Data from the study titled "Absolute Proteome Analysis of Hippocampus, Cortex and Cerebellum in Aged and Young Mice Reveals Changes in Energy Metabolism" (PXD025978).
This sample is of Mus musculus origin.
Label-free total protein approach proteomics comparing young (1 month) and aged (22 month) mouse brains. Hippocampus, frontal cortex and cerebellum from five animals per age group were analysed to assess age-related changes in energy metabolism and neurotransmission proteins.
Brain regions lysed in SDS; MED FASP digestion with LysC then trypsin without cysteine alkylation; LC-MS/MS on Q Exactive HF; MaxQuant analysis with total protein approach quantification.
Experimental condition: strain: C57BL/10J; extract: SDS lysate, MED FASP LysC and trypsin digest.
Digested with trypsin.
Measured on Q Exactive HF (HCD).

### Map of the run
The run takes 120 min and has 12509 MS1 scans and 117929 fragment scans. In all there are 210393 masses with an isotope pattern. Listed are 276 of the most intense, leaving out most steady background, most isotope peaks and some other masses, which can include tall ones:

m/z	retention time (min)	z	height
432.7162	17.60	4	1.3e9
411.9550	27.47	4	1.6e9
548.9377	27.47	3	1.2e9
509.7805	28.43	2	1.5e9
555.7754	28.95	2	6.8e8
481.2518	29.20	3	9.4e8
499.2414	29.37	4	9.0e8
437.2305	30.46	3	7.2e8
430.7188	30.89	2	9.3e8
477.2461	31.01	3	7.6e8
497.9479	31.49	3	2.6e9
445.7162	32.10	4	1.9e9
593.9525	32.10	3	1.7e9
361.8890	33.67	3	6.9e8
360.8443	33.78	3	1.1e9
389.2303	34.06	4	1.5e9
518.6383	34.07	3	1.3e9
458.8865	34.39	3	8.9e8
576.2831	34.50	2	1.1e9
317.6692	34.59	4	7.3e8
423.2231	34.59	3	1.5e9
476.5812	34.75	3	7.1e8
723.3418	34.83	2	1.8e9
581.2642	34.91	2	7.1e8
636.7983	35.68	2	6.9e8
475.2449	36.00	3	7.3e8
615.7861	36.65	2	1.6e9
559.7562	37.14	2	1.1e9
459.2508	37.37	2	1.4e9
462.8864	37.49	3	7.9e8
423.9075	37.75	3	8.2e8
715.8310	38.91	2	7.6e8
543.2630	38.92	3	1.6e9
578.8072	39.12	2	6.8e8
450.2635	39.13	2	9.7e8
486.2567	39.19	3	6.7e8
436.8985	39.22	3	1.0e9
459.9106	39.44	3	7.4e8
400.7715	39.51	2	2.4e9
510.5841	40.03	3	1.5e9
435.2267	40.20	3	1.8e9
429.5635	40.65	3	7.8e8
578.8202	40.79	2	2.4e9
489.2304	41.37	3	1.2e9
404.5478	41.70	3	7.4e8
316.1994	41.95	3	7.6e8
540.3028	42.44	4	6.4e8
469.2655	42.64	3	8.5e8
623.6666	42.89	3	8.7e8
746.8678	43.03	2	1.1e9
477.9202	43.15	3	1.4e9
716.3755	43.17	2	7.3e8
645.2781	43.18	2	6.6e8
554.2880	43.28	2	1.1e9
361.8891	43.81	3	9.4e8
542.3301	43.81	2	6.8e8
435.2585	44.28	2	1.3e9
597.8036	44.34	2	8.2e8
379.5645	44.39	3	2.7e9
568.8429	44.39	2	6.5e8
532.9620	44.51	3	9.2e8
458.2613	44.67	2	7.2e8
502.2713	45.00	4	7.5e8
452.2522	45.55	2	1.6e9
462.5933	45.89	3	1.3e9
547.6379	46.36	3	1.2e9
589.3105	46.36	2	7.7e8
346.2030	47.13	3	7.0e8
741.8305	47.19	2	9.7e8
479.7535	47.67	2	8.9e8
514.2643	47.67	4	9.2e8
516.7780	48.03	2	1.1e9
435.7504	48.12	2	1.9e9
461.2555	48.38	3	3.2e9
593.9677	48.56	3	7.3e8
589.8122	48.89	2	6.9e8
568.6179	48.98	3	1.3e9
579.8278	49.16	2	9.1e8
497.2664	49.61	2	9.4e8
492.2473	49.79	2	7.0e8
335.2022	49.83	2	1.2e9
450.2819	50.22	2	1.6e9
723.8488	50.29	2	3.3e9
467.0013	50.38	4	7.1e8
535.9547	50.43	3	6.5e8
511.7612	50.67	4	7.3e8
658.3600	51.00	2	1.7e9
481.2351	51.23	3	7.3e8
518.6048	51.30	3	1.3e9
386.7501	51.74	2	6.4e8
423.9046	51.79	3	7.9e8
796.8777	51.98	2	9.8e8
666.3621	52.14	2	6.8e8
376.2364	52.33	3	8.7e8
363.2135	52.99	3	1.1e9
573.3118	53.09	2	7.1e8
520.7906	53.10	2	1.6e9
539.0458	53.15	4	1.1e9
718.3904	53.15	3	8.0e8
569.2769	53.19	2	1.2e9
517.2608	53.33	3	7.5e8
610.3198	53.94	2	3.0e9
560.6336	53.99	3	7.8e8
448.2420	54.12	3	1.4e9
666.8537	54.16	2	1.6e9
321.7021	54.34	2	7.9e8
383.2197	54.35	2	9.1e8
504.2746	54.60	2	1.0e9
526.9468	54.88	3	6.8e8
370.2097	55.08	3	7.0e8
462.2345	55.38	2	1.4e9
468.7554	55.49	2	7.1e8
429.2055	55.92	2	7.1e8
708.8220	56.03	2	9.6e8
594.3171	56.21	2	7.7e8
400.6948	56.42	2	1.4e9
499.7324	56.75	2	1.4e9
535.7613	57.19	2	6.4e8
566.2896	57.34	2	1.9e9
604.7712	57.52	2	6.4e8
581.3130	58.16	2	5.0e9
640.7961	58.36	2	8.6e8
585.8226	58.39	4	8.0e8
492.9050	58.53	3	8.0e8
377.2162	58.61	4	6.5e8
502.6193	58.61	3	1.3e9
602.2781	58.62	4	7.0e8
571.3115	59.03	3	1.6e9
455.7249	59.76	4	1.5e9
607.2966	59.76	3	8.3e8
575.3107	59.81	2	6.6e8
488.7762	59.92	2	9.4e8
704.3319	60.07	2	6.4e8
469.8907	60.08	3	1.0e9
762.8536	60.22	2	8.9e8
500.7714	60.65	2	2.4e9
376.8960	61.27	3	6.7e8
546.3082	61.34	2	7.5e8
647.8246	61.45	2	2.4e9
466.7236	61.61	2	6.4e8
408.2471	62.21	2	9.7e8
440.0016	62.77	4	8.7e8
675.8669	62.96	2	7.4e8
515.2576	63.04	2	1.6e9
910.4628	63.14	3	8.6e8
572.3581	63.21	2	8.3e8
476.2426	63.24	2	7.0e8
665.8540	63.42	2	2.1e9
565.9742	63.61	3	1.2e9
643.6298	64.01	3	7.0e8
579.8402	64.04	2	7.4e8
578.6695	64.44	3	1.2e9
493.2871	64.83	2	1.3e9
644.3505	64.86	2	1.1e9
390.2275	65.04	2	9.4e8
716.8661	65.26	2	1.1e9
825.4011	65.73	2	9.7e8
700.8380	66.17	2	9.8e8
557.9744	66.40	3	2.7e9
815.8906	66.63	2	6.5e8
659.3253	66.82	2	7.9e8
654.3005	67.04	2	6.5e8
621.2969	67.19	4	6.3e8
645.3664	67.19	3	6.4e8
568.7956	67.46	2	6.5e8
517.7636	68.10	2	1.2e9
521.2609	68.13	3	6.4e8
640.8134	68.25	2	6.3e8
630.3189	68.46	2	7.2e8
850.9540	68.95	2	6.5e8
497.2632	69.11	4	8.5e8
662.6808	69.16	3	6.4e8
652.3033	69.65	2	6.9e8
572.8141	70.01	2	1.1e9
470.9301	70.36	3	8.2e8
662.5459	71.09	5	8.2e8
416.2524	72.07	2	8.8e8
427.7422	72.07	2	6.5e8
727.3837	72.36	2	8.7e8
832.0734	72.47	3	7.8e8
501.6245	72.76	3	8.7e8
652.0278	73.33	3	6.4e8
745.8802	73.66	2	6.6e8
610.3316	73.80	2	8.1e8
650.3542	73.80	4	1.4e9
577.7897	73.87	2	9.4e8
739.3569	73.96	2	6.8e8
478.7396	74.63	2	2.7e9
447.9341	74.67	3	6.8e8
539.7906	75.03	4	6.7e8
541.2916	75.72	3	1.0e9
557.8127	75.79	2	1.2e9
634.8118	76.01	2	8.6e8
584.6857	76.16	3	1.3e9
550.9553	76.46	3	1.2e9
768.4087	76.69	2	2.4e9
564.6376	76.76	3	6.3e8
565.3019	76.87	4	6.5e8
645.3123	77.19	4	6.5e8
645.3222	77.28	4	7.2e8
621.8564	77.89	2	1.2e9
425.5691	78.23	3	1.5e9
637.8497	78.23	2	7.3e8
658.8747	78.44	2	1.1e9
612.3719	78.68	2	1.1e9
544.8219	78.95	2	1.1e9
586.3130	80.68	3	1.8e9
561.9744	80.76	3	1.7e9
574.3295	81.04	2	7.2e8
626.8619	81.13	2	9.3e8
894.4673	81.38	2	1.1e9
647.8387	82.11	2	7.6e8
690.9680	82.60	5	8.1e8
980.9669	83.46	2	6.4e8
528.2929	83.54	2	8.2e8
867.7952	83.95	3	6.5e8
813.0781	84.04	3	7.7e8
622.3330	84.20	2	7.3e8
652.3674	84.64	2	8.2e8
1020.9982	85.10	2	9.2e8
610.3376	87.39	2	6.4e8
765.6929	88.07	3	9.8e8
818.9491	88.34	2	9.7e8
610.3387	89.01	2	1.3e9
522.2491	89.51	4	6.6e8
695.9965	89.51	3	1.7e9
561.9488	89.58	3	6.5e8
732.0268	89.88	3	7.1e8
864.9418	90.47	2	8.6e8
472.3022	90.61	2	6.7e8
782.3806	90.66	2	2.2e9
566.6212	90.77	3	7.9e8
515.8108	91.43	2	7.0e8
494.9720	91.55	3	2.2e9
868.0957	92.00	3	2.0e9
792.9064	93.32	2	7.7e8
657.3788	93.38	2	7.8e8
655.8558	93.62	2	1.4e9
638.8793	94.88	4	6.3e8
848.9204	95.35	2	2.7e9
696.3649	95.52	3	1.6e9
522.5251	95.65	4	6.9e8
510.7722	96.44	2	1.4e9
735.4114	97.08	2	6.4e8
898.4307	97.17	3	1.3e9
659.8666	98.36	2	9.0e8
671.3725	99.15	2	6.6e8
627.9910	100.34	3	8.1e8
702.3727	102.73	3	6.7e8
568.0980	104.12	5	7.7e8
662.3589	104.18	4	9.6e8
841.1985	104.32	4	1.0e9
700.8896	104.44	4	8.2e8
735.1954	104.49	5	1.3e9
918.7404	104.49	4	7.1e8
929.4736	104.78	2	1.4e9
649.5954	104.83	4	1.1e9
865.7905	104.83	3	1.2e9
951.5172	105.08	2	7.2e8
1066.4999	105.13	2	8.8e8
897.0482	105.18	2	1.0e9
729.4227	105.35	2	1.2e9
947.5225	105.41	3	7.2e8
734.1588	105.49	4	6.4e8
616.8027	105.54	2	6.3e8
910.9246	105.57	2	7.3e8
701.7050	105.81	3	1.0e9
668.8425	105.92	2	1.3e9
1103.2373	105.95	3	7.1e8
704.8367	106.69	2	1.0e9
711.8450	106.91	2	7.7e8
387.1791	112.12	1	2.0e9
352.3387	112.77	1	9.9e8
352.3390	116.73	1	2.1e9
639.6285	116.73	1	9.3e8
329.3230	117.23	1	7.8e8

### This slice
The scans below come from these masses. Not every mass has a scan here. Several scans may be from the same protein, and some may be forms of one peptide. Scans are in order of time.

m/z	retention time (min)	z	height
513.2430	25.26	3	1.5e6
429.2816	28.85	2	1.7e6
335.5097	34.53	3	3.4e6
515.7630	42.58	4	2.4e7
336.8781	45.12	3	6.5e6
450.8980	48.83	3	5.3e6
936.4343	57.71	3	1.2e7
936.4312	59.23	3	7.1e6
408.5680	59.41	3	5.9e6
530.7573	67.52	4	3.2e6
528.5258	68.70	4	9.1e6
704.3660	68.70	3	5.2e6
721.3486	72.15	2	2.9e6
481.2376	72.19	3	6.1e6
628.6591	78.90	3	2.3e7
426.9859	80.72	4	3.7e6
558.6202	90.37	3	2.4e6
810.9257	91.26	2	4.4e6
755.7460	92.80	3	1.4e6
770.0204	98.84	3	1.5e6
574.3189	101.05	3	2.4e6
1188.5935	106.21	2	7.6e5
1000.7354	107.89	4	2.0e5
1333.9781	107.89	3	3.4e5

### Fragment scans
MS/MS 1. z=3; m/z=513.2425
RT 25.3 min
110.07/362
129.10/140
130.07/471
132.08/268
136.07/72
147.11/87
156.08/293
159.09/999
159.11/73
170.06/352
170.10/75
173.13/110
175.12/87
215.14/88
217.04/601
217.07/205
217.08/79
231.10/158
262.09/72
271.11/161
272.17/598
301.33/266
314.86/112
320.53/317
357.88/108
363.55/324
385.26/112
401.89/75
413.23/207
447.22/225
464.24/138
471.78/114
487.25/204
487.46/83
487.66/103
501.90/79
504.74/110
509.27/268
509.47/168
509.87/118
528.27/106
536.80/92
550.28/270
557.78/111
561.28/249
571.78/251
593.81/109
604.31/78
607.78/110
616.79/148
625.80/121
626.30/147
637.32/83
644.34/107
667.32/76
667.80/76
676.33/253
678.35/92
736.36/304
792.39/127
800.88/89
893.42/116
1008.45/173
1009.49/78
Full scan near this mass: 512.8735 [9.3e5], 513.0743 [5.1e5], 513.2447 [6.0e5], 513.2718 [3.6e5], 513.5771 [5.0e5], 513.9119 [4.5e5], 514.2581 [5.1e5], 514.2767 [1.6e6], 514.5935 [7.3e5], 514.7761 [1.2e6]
Annotated peaks:
* 159.09 = W immonium
* 110.07 = H immonium
* 156.08 = y1
* 550.28 = y4
* 676.33 = y11++
* 561.28 = y9++
* 447.22 = y7++
* 413.23 = y3
* 1008.45 = y8
* 616.79 = y10-H2O++
* 626.30 = y10++ isotope
* 792.39 = y6
* 625.80 = y10++
* 504.74 = y8++
* 678.35 = y5
* 667.32 = y11-H2O++
* 667.80 = y11-NH3++
Putative peptide: WTELDTNQHRTH - secure
Source protein: Striatin-interacting protein 1 (Strip1, Q8C079)

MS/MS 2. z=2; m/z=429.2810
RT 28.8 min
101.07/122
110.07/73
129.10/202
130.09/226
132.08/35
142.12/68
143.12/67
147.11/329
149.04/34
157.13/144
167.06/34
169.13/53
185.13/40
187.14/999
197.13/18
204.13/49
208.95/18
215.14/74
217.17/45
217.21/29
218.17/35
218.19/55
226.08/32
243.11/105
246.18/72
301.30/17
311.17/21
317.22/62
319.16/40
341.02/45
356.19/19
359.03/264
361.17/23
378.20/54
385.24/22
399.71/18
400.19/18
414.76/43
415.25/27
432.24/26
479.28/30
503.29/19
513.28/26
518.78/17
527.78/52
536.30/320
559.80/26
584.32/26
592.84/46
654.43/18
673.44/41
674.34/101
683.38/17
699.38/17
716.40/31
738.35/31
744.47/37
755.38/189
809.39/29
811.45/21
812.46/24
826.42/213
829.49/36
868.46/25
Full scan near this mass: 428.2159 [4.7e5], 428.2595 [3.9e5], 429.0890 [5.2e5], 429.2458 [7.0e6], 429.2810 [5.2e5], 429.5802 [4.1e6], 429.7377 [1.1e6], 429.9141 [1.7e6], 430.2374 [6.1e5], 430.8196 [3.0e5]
Annotated peaks:
* 147.11 = y1
* 130.09 = y1-NH3
* 129.10 = y1-H2O
* 157.13 = a2
* 317.22 = y3
* 204.13 = y2
* 673.44 = y6
* 185.13 = b2
* 744.47 = y7
* 654.43 = b6
Putative peptide: LASRILGK - favoured
Source protein: Branched-chain-amino-acid aminotransferase, cytosolic (Bcat1, P24288), if the peptide is right

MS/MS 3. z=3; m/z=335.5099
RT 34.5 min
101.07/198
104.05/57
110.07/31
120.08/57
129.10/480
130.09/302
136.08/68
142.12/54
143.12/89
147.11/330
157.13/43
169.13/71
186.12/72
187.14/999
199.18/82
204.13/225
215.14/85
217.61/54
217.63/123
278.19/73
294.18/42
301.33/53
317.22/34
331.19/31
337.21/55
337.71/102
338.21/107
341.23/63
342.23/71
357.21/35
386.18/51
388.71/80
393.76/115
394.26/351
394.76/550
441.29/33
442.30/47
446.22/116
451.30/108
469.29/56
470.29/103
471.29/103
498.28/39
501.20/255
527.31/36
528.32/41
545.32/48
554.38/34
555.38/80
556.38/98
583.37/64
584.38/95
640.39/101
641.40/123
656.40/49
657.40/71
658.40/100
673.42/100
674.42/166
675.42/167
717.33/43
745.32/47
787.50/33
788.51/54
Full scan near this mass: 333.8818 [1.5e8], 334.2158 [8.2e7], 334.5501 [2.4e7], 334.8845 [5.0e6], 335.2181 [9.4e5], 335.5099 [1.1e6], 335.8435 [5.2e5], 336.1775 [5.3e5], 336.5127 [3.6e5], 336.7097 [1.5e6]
Annotated peaks:
* 129.10 = y1-H2O
* 147.11 = y1
* 130.09 = y1-NH3
* 446.22 = y7++
* 388.71 = y6++
* 120.08 = F immonium
* 294.18 = y2
* 331.19 = y5++
Putative peptide: LDDRNPFK - probable
Source protein: WASH complex subunit 4 (Washc4, Q3UMB9)

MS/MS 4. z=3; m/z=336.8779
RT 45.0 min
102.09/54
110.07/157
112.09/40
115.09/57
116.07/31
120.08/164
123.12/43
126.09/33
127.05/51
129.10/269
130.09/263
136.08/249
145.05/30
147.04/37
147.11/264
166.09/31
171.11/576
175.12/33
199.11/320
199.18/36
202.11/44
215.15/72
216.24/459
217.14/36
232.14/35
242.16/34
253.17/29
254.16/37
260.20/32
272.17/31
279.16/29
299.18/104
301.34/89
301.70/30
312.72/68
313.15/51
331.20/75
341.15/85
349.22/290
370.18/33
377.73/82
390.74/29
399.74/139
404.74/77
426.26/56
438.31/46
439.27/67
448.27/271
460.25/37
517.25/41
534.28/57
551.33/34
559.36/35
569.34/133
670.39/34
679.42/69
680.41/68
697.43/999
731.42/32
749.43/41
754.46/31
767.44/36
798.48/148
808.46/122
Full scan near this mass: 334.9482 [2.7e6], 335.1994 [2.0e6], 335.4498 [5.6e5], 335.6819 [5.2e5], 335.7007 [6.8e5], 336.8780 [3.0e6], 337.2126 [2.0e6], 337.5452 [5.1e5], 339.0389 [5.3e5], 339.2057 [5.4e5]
Annotated peaks:
* 697.43 = y6
* 349.22 = y6++
* 448.27 = y8++
* 129.10 = y1-H2O
* 147.11 = y1
* 130.09 = y1-NH3
* 798.48 = y7
* 399.74 = y7++
* 299.18 = y8+++
* 331.20 = y3
* 679.42 = y6-H2O
* 680.41 = y6-NH3
* 439.27 = y8-H2O++
* 112.09 = R-NH3 immonium
* 551.33 = int. PRLPS
* 390.74 = y7-H2O++
Putative peptide: IPTPRLPSK - secure
Source protein: Enhancer of mRNA-decapping protein 4 (Edc4, Q3UJB9)

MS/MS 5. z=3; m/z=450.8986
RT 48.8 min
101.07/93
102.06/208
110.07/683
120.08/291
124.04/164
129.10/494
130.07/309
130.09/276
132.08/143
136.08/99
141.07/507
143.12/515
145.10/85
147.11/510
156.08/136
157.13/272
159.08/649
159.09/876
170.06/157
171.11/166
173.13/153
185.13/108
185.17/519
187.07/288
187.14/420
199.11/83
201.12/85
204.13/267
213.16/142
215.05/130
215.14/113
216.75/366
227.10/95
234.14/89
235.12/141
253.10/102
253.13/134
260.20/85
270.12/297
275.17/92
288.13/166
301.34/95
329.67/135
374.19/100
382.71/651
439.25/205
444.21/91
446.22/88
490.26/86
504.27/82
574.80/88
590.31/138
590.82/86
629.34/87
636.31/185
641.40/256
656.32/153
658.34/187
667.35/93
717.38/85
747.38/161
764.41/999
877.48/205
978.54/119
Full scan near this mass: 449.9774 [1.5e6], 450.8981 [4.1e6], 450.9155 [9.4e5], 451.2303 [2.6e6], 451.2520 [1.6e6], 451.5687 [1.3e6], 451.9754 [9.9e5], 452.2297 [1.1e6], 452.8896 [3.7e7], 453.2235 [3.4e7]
Annotated peaks:
* 764.41 = y6
* 159.09 = W immonium
* 382.71 = y6++
* 159.08 = a2
* 147.11 = y1
* 129.10 = y1-H2O
* 187.07 = b2
* 130.09 = y1-NH3
* 102.06 = E immonium
* 439.25 = y7++
* 877.48 = y7
* 747.38 = y6-NH3
* 978.54 = y8
* 374.19 = y6-NH3++
* 136.08 = Y immonium
* 667.35 = y5
Putative peptide: GEWTLPSRYNK - secure
Source protein: Palmitoyl-protein thioesterase ABHD10, mitochondrial (Abhd10, Q6PE15)

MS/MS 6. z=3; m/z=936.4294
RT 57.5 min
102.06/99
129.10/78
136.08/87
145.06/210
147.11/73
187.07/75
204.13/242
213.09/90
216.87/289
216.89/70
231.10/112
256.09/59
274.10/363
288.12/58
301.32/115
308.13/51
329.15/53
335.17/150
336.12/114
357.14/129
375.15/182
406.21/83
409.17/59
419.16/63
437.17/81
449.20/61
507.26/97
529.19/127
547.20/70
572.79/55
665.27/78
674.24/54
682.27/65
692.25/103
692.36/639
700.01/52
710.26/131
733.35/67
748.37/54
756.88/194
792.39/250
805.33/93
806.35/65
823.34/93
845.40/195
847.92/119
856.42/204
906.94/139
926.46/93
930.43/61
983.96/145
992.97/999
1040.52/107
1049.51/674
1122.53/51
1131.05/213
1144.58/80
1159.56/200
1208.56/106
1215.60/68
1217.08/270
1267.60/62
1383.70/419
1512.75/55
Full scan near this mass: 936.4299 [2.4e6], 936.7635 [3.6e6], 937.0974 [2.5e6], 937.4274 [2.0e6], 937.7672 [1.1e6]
Annotated peaks:
* 992.97 = y20++
* 1049.51 = y21++
* 692.36 = y14++
* 1383.70 = y14
* 274.10 = b3
* 1217.08 = y24++
* 792.39 = y16++
* 204.13 = y2
* 1131.05 = y22++
* 145.06 = b2
* 856.42 = y17++
* 1159.56 = y23++
* 845.40 = y25+++
* 756.88 = y15++
* 375.15 = b4
* 335.17 = y3
* 983.96 = y20-H2O++
* 906.94 = y18++
* 710.26 = b7
* 357.14 = b4-H2O
* 529.19 = b6-H2O
* 847.92 = y17-NH3++
* 336.12 = int. N[Deamidated]GY
* 231.10 = int. ET
* 1040.52 = y21-H2O++
* 1208.56 = y24-NH3++
* 692.25 = b7-H2O
* 102.06 = E immonium
* 507.26 = y5
* 823.34 = b8
* 926.46 = y19-H2O++
* 805.33 = b8-H2O
* 213.09 = int. ET-H2O
* 136.08 = Y immonium
* 406.21 = y4
* 437.17 = int. TN[Deamidated]GY
* 1144.58 = y11
* 129.10 = y1-H2O
* 187.07 = int. GE
* 147.11 = y1
* 547.20 = b6
* 1215.60 = y12
* 733.35 = y7
* 682.27 = a7
* 1267.60 = y25++
* 449.20 = int. N[Deamidated]GYL
* 930.43 = precursor-H2O+++
* 256.09 = b3-H2O
* 288.12 = int. GET
* 1512.75 = y15
* 572.79 = y11++
* 748.37 = y15-NH3++
* 329.15 = int. QAE
* 1122.53 = y22-NH3++
Putative peptide: SGETN[Deamidated]GYLDGTQAEPAAGPRTPETAMGK - secure
Source protein: Neutral amino acid transporter A (Slc1a4, O35874)

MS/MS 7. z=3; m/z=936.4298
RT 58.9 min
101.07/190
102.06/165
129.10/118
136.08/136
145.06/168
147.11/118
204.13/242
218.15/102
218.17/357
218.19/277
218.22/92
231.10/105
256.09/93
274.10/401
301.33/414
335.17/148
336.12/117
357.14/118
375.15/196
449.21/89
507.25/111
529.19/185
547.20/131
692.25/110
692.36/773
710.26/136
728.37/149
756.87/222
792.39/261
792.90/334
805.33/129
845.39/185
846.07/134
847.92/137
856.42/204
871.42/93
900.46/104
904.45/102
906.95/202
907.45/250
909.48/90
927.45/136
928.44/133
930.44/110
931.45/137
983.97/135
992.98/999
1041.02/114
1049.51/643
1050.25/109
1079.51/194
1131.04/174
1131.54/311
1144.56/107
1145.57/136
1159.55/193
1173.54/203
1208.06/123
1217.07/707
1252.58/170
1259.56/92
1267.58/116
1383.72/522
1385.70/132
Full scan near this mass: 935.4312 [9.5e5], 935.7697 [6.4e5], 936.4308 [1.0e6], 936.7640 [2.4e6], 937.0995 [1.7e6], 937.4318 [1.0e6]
Same precursor as scan 6. Shared peaks include that scan's y17++, y18++, y20++, y21++, y22++, y23++, y24++ and y25++.
Annotated peaks:
* 992.98 = y20++
* 692.36 = y14++
* 1217.07 = y24++
* 1049.51 = y21++
* 1383.72 = y14
* 274.10 = b3
* 792.90 = y16++ isotope
* 1131.54 = y22++ isotope
* 792.39 = y16++
* 907.45 = y18++ isotope
* 204.13 = y2
* 756.87 = y15++
* 856.42 = y17++
* 906.95 = y18++
* 375.15 = b4
* 1159.55 = y23++
* 101.07 = Q immonium
* 529.19 = b6-H2O
* 1131.04 = y22++
* 145.06 = b2
* 102.06 = E immonium
* 335.17 = y3
* 847.92 = y17-NH3++
* 1145.57 = y11 isotope
* 710.26 = b7
* 136.08 = Y immonium
* 983.97 = y20-H2O++
* 547.20 = b6
* 805.33 = b8-H2O
* 1208.06 = y24-H2O++
* 357.14 = b4-H2O
* 129.10 = y1-H2O
* 147.11 = y1
* 336.12 = int. N[Deamidated]GY
* 1267.58 = y25++
* 507.25 = y5
* 930.44 = precursor-H2O+++
* 692.25 = b7-H2O
* 1144.56 = y11
* 231.10 = int. ET
* 256.09 = b3-H2O
* 449.21 = int. N[Deamidated]GYL
Putative peptide: SGETN[Deamidated]GYLDGTQAEPAAGPRTPETAMGK - secure
Source protein: Neutral amino acid transporter A (Slc1a4, O35874)

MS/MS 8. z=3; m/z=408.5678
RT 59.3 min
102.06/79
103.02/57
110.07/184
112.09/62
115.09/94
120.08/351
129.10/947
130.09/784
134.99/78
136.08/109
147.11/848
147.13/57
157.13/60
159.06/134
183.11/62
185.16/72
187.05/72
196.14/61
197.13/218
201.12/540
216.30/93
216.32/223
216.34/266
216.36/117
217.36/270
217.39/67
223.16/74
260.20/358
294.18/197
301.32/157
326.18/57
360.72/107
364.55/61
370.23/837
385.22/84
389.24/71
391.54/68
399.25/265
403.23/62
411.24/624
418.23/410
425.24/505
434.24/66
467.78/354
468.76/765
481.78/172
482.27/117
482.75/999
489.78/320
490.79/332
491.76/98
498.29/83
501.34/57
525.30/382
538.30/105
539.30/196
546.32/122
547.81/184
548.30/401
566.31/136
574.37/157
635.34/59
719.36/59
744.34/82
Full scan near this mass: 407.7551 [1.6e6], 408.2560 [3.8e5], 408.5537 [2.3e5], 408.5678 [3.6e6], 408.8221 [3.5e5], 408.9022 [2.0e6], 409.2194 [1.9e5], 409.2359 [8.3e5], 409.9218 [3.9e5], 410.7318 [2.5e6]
Annotated peaks:
* 482.75 = b7++
* 129.10 = y1-H2O
* 147.11 = y1
* 370.23 = y8+++
* 130.09 = y1-NH3
* 201.12 = a2
* 418.23 = b6++
* 260.20 = y2
* 120.08 = F immonium
* 489.78 = y7-NH3++
* 539.30 = b8++
* 546.32 = y8-NH3++
* 385.22 = b3
* 498.29 = y7++
* 102.06 = E immonium
* 389.24 = y3
* 112.09 = R-NH3 immonium
Putative peptide: DIRFFREIK - secure
Source protein: WASH complex subunit 4 (Washc4, Q3UMB9)

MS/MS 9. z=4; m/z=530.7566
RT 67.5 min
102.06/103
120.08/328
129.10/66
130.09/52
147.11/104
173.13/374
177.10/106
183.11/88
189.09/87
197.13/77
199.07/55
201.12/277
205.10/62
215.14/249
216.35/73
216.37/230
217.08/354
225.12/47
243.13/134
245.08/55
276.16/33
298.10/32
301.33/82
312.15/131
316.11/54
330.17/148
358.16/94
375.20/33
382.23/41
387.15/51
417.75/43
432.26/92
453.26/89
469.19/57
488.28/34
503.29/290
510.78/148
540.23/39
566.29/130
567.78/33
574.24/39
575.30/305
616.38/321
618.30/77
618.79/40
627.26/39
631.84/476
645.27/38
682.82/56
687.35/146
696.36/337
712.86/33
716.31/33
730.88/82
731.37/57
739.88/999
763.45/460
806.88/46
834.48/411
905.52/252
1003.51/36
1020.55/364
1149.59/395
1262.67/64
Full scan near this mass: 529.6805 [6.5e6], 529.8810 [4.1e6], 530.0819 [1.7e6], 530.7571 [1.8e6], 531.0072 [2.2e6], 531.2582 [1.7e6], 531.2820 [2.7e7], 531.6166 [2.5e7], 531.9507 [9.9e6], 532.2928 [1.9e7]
Annotated peaks:
* 120.08 = F immonium
* 503.29 = y4
* 177.10 = a2
* 147.11 = y1
* 102.06 = E immonium
* 432.26 = y3
* 618.30 = y11++
* 129.10 = y1-H2O
* 205.10 = b2
* 682.82 = y12++
* 130.09 = y1-NH3
* 806.88 = y14++
* 276.16 = y2
* 567.78 = y10++
Putative peptide: GFGFVTFETSSDADRAREK - probable
Source protein: RNA binding protein fox-1 homolog 3 (Rbfox3, Q8BIF2)

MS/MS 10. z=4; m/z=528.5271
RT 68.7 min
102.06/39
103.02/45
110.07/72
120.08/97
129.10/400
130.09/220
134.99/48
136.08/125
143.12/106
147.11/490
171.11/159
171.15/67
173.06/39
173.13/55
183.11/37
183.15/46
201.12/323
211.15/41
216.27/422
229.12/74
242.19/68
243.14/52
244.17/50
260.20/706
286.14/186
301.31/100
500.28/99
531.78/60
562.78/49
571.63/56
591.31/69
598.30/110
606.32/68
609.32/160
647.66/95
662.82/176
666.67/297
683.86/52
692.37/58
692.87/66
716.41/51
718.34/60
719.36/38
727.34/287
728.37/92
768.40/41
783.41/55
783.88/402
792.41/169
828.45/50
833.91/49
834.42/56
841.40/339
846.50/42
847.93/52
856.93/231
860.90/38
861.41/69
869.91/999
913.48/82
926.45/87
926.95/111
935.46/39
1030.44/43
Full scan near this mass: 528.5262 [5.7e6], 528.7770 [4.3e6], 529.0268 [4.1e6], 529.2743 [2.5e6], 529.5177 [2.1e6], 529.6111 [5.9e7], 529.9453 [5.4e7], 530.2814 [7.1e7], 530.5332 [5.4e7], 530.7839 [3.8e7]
Annotated peaks:
* 260.20 = y2
* 147.11 = y1
* 129.10 = y1-H2O
* 666.67 = y17+++
* 856.93 = y14++
* 130.09 = y1-NH3
* 286.14 = b3
* 792.41 = y13++
* 609.32 = y15+++
* 171.11 = b2
* 926.95 = b16++ isotope
* 143.12 = a2
* 647.66 = y16+++
* 926.45 = b16++
* 913.48 = y15++
* 242.19 = y2-H2O
* 692.87 = y11++ isotope
* 692.37 = y11++
* 571.63 = y14+++
* 783.41 = y13-H2O++
* 683.86 = y11-NH3++
* 847.93 = y14-H2O++
* 102.06 = E immonium
Putative peptide: LGDLEEAPERERLPMDLK - secure
Source protein: Sodium-dependent phosphate transporter 1 (Slc20a1, Q61609)

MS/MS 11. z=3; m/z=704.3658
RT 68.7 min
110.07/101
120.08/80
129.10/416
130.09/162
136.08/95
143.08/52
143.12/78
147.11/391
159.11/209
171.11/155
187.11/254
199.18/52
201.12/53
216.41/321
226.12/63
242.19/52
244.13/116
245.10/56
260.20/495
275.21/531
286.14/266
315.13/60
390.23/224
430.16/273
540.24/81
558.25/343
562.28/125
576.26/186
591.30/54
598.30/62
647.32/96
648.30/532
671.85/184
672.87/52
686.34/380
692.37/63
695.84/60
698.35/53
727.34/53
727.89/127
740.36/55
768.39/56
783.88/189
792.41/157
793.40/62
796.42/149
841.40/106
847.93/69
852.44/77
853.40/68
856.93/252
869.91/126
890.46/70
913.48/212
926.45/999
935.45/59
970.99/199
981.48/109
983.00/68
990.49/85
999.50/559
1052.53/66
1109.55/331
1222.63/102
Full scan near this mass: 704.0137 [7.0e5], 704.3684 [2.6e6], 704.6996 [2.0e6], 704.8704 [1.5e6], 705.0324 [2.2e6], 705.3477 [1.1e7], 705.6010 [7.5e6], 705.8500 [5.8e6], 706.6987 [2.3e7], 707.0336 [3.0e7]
The same neutral mass as scan 10, in a different charge state and at about the same time. Shared peaks include that scan's b3, b16++, y1, y2, y11++, y13++, y14++ and y15++.
Annotated peaks:
* 926.45 = b16++
* 999.50 = y17++
* 260.20 = y2
* 129.10 = y1-H2O
* 147.11 = y1
* 286.14 = b3
* 856.93 = y14++
* 913.48 = y15++
* 970.99 = y16++
* 130.09 = y1-NH3
* 792.41 = y13++
* 171.11 = b2
* 727.89 = y12++
* 990.49 = y17-H2O++
* 143.12 = a2
* 847.93 = y14-H2O++
* 983.00 = b17++
* 692.37 = y11++
* 698.35 = b12++
* 242.19 = y2-H2O
Putative peptide: LGDLEEAPERERLPMDLK - secure
Source protein: Sodium-dependent phosphate transporter 1 (Slc20a1, Q61609)

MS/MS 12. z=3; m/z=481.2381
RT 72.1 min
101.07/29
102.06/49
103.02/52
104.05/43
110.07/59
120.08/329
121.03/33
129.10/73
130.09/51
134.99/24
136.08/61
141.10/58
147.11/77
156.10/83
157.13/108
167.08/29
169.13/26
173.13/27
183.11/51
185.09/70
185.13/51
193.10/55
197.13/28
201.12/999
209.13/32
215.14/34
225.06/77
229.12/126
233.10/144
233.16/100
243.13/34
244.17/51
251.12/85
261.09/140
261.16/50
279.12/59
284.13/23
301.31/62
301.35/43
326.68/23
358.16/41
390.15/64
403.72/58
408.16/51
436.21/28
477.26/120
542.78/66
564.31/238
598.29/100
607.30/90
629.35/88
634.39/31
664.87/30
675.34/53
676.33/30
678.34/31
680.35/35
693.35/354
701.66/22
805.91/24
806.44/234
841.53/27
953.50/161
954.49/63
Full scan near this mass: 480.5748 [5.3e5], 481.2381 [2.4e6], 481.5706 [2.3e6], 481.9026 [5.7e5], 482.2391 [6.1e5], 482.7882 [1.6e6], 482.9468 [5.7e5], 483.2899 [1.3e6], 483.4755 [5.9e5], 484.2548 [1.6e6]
Annotated peaks:
* 201.12 = a2
* 693.35 = y6
* 120.08 = F immonium
* 564.31 = y5
* 806.44 = y7
* 953.50 = y8
* 233.10 = int. EM-CO
* 261.09 = int. EM
* 229.12 = b2
* 477.26 = y8++
* 598.29 = y10-H2O++
* 233.16 = int. FL-CO
* 607.30 = y10++
* 251.12 = int. MF-CO
* 147.11 = y1
* 129.10 = y1-H2O
* 542.78 = y9++
* 390.15 = int. EMF-H2O
* 279.12 = int. MF
* 403.72 = y7++
* 675.34 = y6-H2O
* 130.09 = y1-NH3
* 408.16 = int. EMF
* 261.16 = int. FL
* 102.06 = E immonium
* 104.05 = M immonium
* 358.16 = b3
* 215.14 = int. IE-CO
* 243.13 = int. IE
* 676.33 = y6-NH3
Putative peptide: DIEMFLESSRSK - secure
Source protein: Striatin-interacting protein 1 (Strip1, Q8C079)

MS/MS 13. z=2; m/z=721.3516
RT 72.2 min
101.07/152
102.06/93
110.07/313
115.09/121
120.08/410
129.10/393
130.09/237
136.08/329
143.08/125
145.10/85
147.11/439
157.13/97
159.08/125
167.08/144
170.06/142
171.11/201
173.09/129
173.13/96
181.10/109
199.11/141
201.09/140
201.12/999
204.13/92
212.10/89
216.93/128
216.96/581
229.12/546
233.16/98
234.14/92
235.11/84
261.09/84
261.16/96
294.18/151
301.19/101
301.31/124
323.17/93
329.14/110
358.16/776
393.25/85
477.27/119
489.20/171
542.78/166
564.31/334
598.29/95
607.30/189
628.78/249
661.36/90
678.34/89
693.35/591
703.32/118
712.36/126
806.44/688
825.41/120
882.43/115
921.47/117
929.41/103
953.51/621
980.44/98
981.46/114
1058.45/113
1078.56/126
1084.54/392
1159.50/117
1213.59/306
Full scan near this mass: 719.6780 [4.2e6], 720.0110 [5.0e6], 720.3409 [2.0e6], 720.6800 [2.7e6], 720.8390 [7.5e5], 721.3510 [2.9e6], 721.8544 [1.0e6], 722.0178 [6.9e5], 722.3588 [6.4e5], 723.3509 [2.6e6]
Same neutral mass as scan 12, in a different charge state and at about the same time. Recurring here: that scan's b3, y1, y5, y6, y7, y8, y9++ and y10++.
Annotated peaks:
* 201.12 = a2
* 358.16 = b3
* 806.44 = y7
* 953.51 = y8
* 693.35 = y6
* 229.12 = b2
* 147.11 = y1
* 120.08 = F immonium
* 129.10 = y1-H2O
* 1084.54 = y9
* 564.31 = y5
* 1213.59 = y10
* 130.09 = y1-NH3
* 607.30 = y10++
* 489.20 = b4
* 542.78 = y9++
* 598.29 = y10-H2O++
* 102.06 = E immonium
* 234.14 = y2
* 261.09 = int. EM
Putative peptide: DIEMFLESSRSK - secure
Source protein: Striatin-interacting protein 1 (Strip1, Q8C079)

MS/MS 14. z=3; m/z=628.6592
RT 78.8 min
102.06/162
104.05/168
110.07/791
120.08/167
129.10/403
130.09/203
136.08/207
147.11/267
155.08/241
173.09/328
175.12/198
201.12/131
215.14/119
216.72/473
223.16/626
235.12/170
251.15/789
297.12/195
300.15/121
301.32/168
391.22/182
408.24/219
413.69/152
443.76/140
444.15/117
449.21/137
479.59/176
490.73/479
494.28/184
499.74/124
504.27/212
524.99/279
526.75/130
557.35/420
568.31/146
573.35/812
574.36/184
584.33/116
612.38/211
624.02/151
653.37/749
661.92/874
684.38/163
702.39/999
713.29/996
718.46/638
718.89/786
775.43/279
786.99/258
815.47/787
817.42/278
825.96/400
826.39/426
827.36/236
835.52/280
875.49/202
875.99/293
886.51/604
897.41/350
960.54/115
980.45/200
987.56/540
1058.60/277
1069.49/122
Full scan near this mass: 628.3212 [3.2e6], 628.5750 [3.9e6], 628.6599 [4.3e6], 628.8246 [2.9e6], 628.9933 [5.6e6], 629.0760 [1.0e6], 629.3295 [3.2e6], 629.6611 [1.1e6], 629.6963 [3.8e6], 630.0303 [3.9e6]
Annotated peaks:
* 702.39 = y6
* 713.29 = b6
* 573.35 = y5
* 110.07 = H immonium
* 251.15 = b2
* 815.47 = y7
* 223.16 = a2
* 886.51 = y8
* 987.56 = y9
* 490.73 = b9-H2O++
* 129.10 = y1-H2O
* 897.41 = b8
* 173.09 = int. AT
* 817.42 = y15++
* 1058.60 = y10
* 147.11 = y1
* 155.08 = int. AT-H2O
* 408.24 = y7++
* 130.09 = y1-NH3
* 980.45 = b9-H2O
* 494.28 = y9++
* 104.05 = M immonium
* 684.38 = y6-H2O
* 102.06 = E immonium
* 413.69 = b7++
* 443.76 = y8++
* 449.21 = b8++
* 499.74 = b9++
* 1069.49 = b10
* 300.15 = int. DLA
* 215.14 = int. LT
Putative peptide: HLTMDDLATALEGNRVK - secure
Source protein: Branched-chain-amino-acid aminotransferase, cytosolic (Bcat1, P24288)

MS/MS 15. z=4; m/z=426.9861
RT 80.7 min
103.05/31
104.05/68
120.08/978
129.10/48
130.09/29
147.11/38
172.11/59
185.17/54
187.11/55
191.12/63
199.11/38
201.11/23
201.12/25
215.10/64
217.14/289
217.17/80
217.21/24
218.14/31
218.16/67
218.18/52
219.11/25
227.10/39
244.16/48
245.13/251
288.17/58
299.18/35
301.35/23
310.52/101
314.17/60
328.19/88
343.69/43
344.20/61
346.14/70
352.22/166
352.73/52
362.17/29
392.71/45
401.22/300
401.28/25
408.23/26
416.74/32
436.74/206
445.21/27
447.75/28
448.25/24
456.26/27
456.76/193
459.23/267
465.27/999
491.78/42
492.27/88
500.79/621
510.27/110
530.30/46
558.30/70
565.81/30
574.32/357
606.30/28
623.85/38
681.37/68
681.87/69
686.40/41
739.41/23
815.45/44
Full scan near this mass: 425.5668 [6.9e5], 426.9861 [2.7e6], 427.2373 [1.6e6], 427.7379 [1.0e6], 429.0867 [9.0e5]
Annotated peaks:
* 465.27 = y7++
* 120.08 = F immonium
* 500.79 = y8++
* 574.32 = y9++
* 217.14 = a2
* 459.23 = b4
* 245.13 = b2
* 456.76 = y7-NH3++
* 352.22 = y5++
* 310.52 = y7+++
* 492.27 = y8-NH3++
* 328.19 = int. LVD
* 558.30 = b5
* 681.87 = y11++ isotope
* 104.05 = M immonium
* 681.37 = y11++
* 215.10 = int. VD
* 191.12 = int. FA-CO
* 344.20 = b3
* 187.11 = int. VD-CO
* 129.10 = y1-H2O
* 244.16 = y2
* 530.30 = a5
* 815.45 = y6-NH3
* 491.78 = y8-H2O++
* 686.40 = y5-NH3
* 227.10 = int. PE
* 199.11 = int. PE-CO
* 147.11 = y1
* 623.85 = y10++
* 416.74 = y6++
* 565.81 = y9-NH3++
* 362.17 = int. DVF
* 130.09 = y1-NH3
* 456.26 = y7-H2O++
* 445.21 = int. FAPE
* 408.23 = y6-NH3++
* 219.11 = int. FA
Putative peptide: MLVDVFAPEFRRPK - secure
Source protein: WASH complex subunit 4 (Washc4, Q3UMB9)

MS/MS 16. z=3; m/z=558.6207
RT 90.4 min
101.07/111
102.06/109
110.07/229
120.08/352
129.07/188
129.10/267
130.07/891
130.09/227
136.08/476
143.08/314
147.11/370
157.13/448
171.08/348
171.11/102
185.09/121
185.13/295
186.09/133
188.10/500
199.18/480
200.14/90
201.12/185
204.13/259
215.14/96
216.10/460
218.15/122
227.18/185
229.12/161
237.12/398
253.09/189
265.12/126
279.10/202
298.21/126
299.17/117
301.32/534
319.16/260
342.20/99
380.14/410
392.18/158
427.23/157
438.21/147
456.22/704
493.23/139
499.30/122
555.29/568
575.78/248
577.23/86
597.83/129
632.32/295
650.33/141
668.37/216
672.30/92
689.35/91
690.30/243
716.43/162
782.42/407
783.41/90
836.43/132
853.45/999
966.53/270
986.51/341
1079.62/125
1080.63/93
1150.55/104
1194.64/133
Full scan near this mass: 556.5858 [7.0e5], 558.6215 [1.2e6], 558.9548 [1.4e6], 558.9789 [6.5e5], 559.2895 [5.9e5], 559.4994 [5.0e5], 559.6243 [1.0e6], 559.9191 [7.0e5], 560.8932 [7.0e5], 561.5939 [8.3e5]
Annotated peaks:
* 853.45 = y8
* 456.22 = y4
* 555.29 = y5
* 188.10 = a2
* 199.18 = int. LI-CO
* 136.08 = Y immonium
* 216.10 = b2
* 157.13 = int. IA-CO
* 380.14 = int. TYD
* 782.42 = y7
* 237.12 = int. TY-CO
* 147.11 = y1
* 185.13 = int. IA
* 966.53 = y9
* 129.10 = y1-H2O
* 319.16 = y3
* 204.13 = y2
* 690.30 = b6-H2O
* 110.07 = H immonium
* 130.09 = y1-NH3
* 668.37 = y6
* 279.10 = int. YD
* 253.09 = int. HD
* 227.18 = int. LI
* 201.12 = int. DL-CO
* 229.12 = int. DL
* 392.18 = int. YDL
* 427.23 = y8++
* 438.21 = y4-H2O
* 493.23 = int. TYDL
* 1194.64 = y11
* 186.09 = int. AN
* 836.43 = y8-NH3
* 597.83 = y11++
* 298.21 = int. LIA
* 265.12 = int. TY
* 1079.62 = y10
* 299.17 = int. IAN
* 342.20 = int. DLI
* 577.23 = b5-H2O
Putative peptide: NTTYDLIANIVHDGK - secure
Source protein: Ubiquitin carboxyl-terminal hydrolase 39 (Usp39, Q3TIX9)

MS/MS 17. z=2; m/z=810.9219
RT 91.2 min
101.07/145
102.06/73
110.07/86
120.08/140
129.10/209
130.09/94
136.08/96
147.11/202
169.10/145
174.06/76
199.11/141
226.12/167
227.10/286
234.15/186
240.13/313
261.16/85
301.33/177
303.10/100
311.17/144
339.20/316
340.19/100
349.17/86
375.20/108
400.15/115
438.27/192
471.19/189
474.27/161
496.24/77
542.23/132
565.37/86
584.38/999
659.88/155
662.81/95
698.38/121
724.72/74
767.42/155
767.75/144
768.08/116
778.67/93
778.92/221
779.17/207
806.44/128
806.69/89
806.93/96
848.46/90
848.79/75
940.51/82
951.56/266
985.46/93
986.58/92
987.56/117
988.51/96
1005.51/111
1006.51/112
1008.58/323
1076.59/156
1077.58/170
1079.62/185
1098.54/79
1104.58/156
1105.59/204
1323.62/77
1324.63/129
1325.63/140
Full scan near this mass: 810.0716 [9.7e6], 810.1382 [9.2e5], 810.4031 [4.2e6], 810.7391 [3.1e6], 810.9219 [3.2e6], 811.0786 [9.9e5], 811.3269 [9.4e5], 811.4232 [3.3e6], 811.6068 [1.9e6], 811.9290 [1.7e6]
Annotated peaks:
* 1008.58 = y10
* 240.13 = int. PAA
* 951.56 = y9
* 129.10 = y1-H2O
* 147.11 = y1
* 471.19 = b4
* 1079.62 = y11
* 226.12 = int. AGP
* 474.27 = y4
* 659.88 = y14++
* 311.17 = int. PAAA
* 542.23 = b5
* 400.15 = b3
* 375.20 = y3
* 303.10 = b2
* 130.09 = y1-NH3
* 261.16 = y2
* 174.06 = b1
* 102.06 = E immonium
Putative peptide: [Acetyl]-MEPAAAGPGPLIVNNK - secure
Source protein: Striatin-interacting protein 1 (Strip1, Q8C079)
Further peaks fit a co-eluting peptide: GSQQYRALTVPELTQQMFDSK (3+), giving y2 234.15, y3 349.17, y4 496.24, b9 1005.51, b10 1104.58, y11 1323.62

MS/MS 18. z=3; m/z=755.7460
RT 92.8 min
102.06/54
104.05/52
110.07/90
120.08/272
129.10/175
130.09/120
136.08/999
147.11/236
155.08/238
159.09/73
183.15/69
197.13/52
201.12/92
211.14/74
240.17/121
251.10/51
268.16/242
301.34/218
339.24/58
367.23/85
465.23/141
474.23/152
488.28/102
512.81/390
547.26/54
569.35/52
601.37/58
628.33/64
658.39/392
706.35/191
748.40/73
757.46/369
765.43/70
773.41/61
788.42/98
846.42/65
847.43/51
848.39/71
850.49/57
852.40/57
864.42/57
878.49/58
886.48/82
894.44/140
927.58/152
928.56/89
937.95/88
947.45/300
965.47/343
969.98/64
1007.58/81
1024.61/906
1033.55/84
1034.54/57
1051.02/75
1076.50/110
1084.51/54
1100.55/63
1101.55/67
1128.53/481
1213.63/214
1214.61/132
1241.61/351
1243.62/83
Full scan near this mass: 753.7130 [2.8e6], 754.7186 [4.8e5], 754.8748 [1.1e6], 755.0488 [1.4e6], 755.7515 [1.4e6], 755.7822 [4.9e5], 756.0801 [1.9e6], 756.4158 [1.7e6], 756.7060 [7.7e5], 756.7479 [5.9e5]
Annotated peaks:
* 136.08 = Y immonium
* 1024.61 = y10
* 1128.53 = b10
* 658.39 = y6
* 512.81 = y10++
* 757.46 = y7
* 1241.61 = b11
* 965.47 = b9
* 947.45 = b9-H2O
* 268.16 = int. LPG
* 155.08 = int. PG
* 147.11 = y1
* 1213.63 = a11
* 706.35 = b6
* 129.10 = y1-H2O
* 474.23 = b9-H2O++
* 130.09 = y1-NH3
* 488.28 = y4
* 201.12 = b2
* 367.23 = int. PGIV
* 1007.58 = y10-NH3
* 211.14 = int. LP
* 183.15 = int. LP-CO
* 846.42 = b8-H2O
* 601.37 = y5
* 864.42 = b8
* 569.35 = y11++
Putative peptide: LSRAYDGTTYLPGIVGLNNIK - secure
Source protein: Ubiquitin carboxyl-terminal hydrolase 39 (Usp39, Q3TIX9)

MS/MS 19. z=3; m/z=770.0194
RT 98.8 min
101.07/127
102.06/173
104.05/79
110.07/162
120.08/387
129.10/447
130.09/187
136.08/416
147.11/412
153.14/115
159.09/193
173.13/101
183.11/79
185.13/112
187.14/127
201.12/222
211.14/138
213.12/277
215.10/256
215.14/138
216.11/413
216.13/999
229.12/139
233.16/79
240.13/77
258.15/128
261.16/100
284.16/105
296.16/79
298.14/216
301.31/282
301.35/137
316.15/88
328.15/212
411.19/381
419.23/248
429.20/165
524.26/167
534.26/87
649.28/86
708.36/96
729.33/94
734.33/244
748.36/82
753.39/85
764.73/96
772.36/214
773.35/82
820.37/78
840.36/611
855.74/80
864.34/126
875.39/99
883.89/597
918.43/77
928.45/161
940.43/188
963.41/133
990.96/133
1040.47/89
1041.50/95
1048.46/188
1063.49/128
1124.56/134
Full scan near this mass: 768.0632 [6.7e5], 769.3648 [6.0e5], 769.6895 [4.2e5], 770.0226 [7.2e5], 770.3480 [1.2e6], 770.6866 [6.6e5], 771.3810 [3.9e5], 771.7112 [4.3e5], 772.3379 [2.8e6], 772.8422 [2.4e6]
Annotated peaks:
* 840.36 = y14++
* 883.89 = y15++
* 129.10 = y1-H2O
* 147.11 = y1
* 120.08 = F immonium
* 411.19 = b4-H2O
* 213.12 = b2
* 215.10 = int. VD
* 419.23 = y4
* 734.33 = y12++
* 201.12 = int. LS
* 298.14 = int. VDT-H2O
* 328.15 = b3
* 159.09 = W immonium
* 1048.46 = y18++
* 940.43 = y16++
* 130.09 = y1-NH3
* 524.26 = b5-H2O
* 429.20 = b4
* 215.14 = int. TL
* 990.96 = y17++
* 258.15 = y2-NH3
* 101.07 = Q immonium
* 187.14 = int. TL-CO
* 185.13 = a2
* 173.13 = int. LS-CO
* 708.36 = b7-H2O
* 316.15 = int. VDT
* 534.26 = y5
* 649.28 = y6
* 748.36 = y7
* 183.11 = int. LS-H2O
Putative peptide: [Acetyl]-AVDTLSPDWDFDRVDDGSQK - secure
Source protein: WASH complex subunit 4 (Washc4, Q3UMB9)

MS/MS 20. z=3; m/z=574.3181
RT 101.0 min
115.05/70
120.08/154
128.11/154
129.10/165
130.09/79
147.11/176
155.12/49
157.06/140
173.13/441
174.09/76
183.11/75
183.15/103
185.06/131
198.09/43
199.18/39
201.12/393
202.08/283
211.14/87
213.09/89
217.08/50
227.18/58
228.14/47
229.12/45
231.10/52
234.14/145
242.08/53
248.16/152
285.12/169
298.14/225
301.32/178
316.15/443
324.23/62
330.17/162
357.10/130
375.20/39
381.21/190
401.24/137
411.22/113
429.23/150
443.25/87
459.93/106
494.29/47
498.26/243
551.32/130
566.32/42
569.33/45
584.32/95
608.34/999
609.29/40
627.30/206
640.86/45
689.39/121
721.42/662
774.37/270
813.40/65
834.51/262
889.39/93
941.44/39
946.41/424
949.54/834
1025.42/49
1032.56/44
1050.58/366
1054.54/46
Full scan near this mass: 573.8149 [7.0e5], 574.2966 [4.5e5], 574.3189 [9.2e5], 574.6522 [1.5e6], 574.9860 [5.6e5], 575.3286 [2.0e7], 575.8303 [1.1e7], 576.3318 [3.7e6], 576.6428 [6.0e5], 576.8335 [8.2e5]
Annotated peaks:
* 147.11 = y1
* 129.10 = y1-H2O
* 330.17 = y6-NH3++
* 689.39 = y12++
* 459.93 = y12+++
* 584.32 = y10++
* 213.09 = b2-H2O
* 130.09 = y1-NH3
* 813.40 = y7
* 231.10 = b2
* 1054.54 = y9
* 640.86 = y11++
Putative peptide: ETLPLLLQHLCQANK - probable
Source protein: MMS19 nucleotide excision repair protein homolog (Mms19, Q9D071)

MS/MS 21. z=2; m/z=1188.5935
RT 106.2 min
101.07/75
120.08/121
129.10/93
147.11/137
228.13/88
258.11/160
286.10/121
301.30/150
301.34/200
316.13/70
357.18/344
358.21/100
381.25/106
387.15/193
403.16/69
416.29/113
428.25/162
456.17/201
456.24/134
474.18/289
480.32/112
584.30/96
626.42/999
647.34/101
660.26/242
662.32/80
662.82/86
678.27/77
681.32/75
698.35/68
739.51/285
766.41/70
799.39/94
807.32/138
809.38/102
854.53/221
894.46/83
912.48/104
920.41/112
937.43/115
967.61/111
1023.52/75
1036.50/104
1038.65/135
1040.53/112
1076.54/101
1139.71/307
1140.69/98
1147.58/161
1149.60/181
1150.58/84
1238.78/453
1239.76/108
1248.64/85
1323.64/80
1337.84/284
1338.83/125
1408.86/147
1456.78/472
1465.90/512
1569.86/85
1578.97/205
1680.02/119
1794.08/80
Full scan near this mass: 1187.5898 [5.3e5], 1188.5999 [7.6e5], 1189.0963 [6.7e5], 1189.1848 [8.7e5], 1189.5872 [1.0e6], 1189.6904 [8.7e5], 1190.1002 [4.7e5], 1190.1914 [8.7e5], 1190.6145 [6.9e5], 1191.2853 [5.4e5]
Annotated peaks:
* 1456.78 = y14
* 474.18 = b5-H2O
* 660.26 = b6-H2O
* 387.15 = b4-H2O
* 1147.58 = y11
* 807.32 = b7
* 147.11 = y1
* 286.10 = b3-H2O
* 480.32 = int. PLVAV
* 920.41 = b8
* 381.25 = int. PLVA
* 647.34 = y6
* 1076.54 = y10
* 358.21 = y3
* 129.10 = y1-H2O
* 1569.86 = y15
* 678.27 = b6
* 101.07 = Q immonium
* 403.16 = int. SWE
Putative peptide: [Acetyl]-SSSTSWELPLVAVCQVTSTPNK - probable
Source protein: Deaminated glutathione amidase (Nit1, Q8VDK1)
Further peaks fit a co-eluting peptide: VGEAVQNTLGAVVTAIDIPLGLVK (2+), giving b4 357.18, y4 416.29, b5 456.24, b6 584.30, y6 626.42, b7 698.35, y7 739.51, b8 799.39, y8 854.53, b9 912.48, y10 1038.65, b11 1040.53, y12 1238.78, y13 1337.84, y15 1465.90, y18 1794.08

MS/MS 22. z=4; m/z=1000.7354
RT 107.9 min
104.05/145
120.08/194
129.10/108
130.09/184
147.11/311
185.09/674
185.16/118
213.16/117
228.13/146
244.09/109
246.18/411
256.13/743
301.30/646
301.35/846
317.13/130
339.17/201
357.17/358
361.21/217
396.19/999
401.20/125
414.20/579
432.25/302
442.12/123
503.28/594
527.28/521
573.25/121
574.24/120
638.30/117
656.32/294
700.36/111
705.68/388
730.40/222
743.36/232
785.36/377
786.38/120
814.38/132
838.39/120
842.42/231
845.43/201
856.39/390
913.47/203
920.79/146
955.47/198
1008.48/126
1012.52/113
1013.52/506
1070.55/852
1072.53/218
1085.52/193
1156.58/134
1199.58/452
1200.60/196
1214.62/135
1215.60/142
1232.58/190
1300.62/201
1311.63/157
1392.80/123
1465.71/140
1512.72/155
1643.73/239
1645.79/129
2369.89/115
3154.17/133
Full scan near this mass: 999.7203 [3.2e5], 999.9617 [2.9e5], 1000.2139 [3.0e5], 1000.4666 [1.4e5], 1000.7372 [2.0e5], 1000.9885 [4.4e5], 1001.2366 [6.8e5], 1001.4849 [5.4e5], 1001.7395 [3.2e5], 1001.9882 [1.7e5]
Annotated peaks:
* 396.19 = b5-H2O
* 1070.55 = y11
* 256.13 = b3
* 185.09 = b2
* 503.28 = y5
* 414.20 = b5
* 527.28 = b6
* 1013.52 = y10
* 1199.58 = y12
* 246.18 = y2
* 856.39 = b9
* 785.36 = b8
* 357.17 = b4
* 147.11 = y1
* 432.25 = y4
* 656.32 = b7
* 730.40 = y7
* 361.21 = y3
* 339.17 = b4-H2O
* 1300.62 = y25-H2O++
* 845.43 = y8
* 955.47 = b10
* 120.08 = F immonium
* 130.09 = y1-NH3
* 1311.63 = b14
* 1512.72 = y15
* 228.13 = a3
* 104.05 = M immonium
* 317.13 = int. MGQ
* 1008.48 = b11-H2O
* 401.20 = int. TGLE
* 573.25 = int. PMGALC
* 838.39 = b9-H2O
* 185.16 = int. LV-CO
* 638.30 = b7-H2O
* 213.16 = int. LV
* 244.09 = int. QD
* 129.10 = y1-H2O
Putative peptide: [Acetyl]-AAATGLEEAVAPMGALCGLVQDFVMGQQEGPADQVAADVK - secure
Source protein: MMS19 nucleotide excision repair protein homolog (Mms19, Q9D071)

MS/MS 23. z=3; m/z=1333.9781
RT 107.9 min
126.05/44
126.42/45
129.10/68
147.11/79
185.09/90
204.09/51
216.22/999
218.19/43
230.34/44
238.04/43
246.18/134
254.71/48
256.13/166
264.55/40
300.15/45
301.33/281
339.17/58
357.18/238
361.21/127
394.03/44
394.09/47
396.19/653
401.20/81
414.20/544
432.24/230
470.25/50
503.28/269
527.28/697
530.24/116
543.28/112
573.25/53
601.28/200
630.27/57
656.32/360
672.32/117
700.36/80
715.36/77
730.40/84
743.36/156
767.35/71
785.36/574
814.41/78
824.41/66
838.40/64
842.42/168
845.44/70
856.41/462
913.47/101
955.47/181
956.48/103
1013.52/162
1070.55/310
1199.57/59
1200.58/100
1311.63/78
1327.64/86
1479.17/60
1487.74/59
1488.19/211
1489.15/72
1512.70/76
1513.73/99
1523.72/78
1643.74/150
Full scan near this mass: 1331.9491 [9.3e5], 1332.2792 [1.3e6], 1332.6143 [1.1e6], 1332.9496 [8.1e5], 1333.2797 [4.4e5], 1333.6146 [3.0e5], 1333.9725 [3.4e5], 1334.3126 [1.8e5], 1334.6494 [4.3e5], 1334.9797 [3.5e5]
Same neutral mass as scan 22, in a different charge state and at about the same time. The peaks in common include scan 22's y2, y3, y4, y5, y7, y8, y10 and y11.
Annotated peaks:
* 527.28 = b6
* 396.19 = b5-H2O
* 785.36 = b8
* 414.20 = b5
* 856.41 = b9
* 656.32 = b7
* 1070.55 = y11
* 503.28 = y5
* 357.18 = b4
* 432.24 = y4
* 955.47 = b10
* 256.13 = b3
* 1013.52 = y10
* 1643.74 = y16
* 246.18 = y2
* 361.21 = y3
* 185.09 = b2
* 1327.64 = y13
* 730.40 = y7
* 401.20 = int. TGLE
* 147.11 = y1
* 1311.63 = b14
* 767.35 = b8-H2O
* 845.44 = y8
* 129.10 = y1-H2O
* 838.40 = b9-H2O
* 1479.17 = y29-NH3++
* 339.17 = b4-H2O
* 573.25 = int. PMGALC
* 470.25 = int. PMGAL
* 300.15 = int. GLE
Putative peptide: [Acetyl]-AAATGLEEAVAPMGALCGLVQDFVMGQQEGPADQVAADVK - secure
Source protein: MMS19 nucleotide excision repair protein homolog (Mms19, Q9D071)

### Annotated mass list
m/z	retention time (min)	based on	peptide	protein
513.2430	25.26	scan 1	WTELDTNQHRTH	Strip1
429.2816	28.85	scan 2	LASRILGK (uncertain)	Bcat1, if the peptide is right
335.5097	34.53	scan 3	LDDRNPFK	Washc4
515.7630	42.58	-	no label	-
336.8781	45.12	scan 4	IPTPRLPSK	Edc4
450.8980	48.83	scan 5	GEWTLPSRYNK	Abhd10
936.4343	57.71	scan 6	SGETN[Deamidated]GYLDGTQAEPAAGPRTPETAMGK	Slc1a4
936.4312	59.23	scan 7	SGETN[Deamidated]GYLDGTQAEPAAGPRTPETAMGK	Slc1a4
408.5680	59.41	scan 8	DIRFFREIK	Washc4
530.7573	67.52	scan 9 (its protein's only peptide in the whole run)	GFGFVTFETSSDADRAREK	Rbfox3 (rests on one peptide)
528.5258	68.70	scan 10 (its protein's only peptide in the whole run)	LGDLEEAPERERLPMDLK	Slc20a1 (rests on one peptide)
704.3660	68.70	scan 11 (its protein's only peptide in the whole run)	LGDLEEAPERERLPMDLK	Slc20a1 (rests on one peptide)
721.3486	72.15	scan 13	DIEMFLESSRSK	Strip1
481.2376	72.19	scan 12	DIEMFLESSRSK	Strip1
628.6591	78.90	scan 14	HLTMDDLATALEGNRVK	Bcat1
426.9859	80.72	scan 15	MLVDVFAPEFRRPK	Washc4
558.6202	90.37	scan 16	NTTYDLIANIVHDGK	Usp39
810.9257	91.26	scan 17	[Acetyl]-MEPAAAGPGPLIVNNK	Strip1
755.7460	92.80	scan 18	LSRAYDGTTYLPGIVGLNNIK	Usp39
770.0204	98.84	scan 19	[Acetyl]-AVDTLSPDWDFDRVDDGSQK	Washc4
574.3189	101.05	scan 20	ETLPLLLQHLCQANK	Mms19
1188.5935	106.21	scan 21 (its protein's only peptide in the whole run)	[Acetyl]-SSSTSWELPLVAVCQVTSTPNK	Nit1 (rests on one peptide)
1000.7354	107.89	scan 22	[Acetyl]-AAATGLEEAVAPMGALCGLVQDFVMGQQEGPADQVAADVK	Mms19
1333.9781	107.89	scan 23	[Acetyl]-AAATGLEEAVAPMGALCGLVQDFVMGQQEGPADQVAADVK	Mms19

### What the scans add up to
- Scans 1, 12, 13 and 17: 3 peptides of Striatin-interacting protein 1 (Strip1, Q8C079). These scans cover residues 1-16, 114-125 and 432-443 of its 837 residues.
- Scans 3, 8, 15 and 19: 4 peptides of WASH complex subunit 4 (Washc4, Q3UMB9). These scans cover residues 2-21, 694-701, 869-877 and 993-1006 of its 1173 residues.
- Scans 16 and 18: 2 peptides of Ubiquitin carboxyl-terminal hydrolase 39 (Usp39, Q3TIX9). These scans cover residues 210-230 and 493-507 of its 564 residues.
- Scans 20, 22 and 23: 2 peptides of MMS19 nucleotide excision repair protein homolog (Mms19, Q9D071). These scans cover residues 2-41 and 572-586 of its 1031 residues.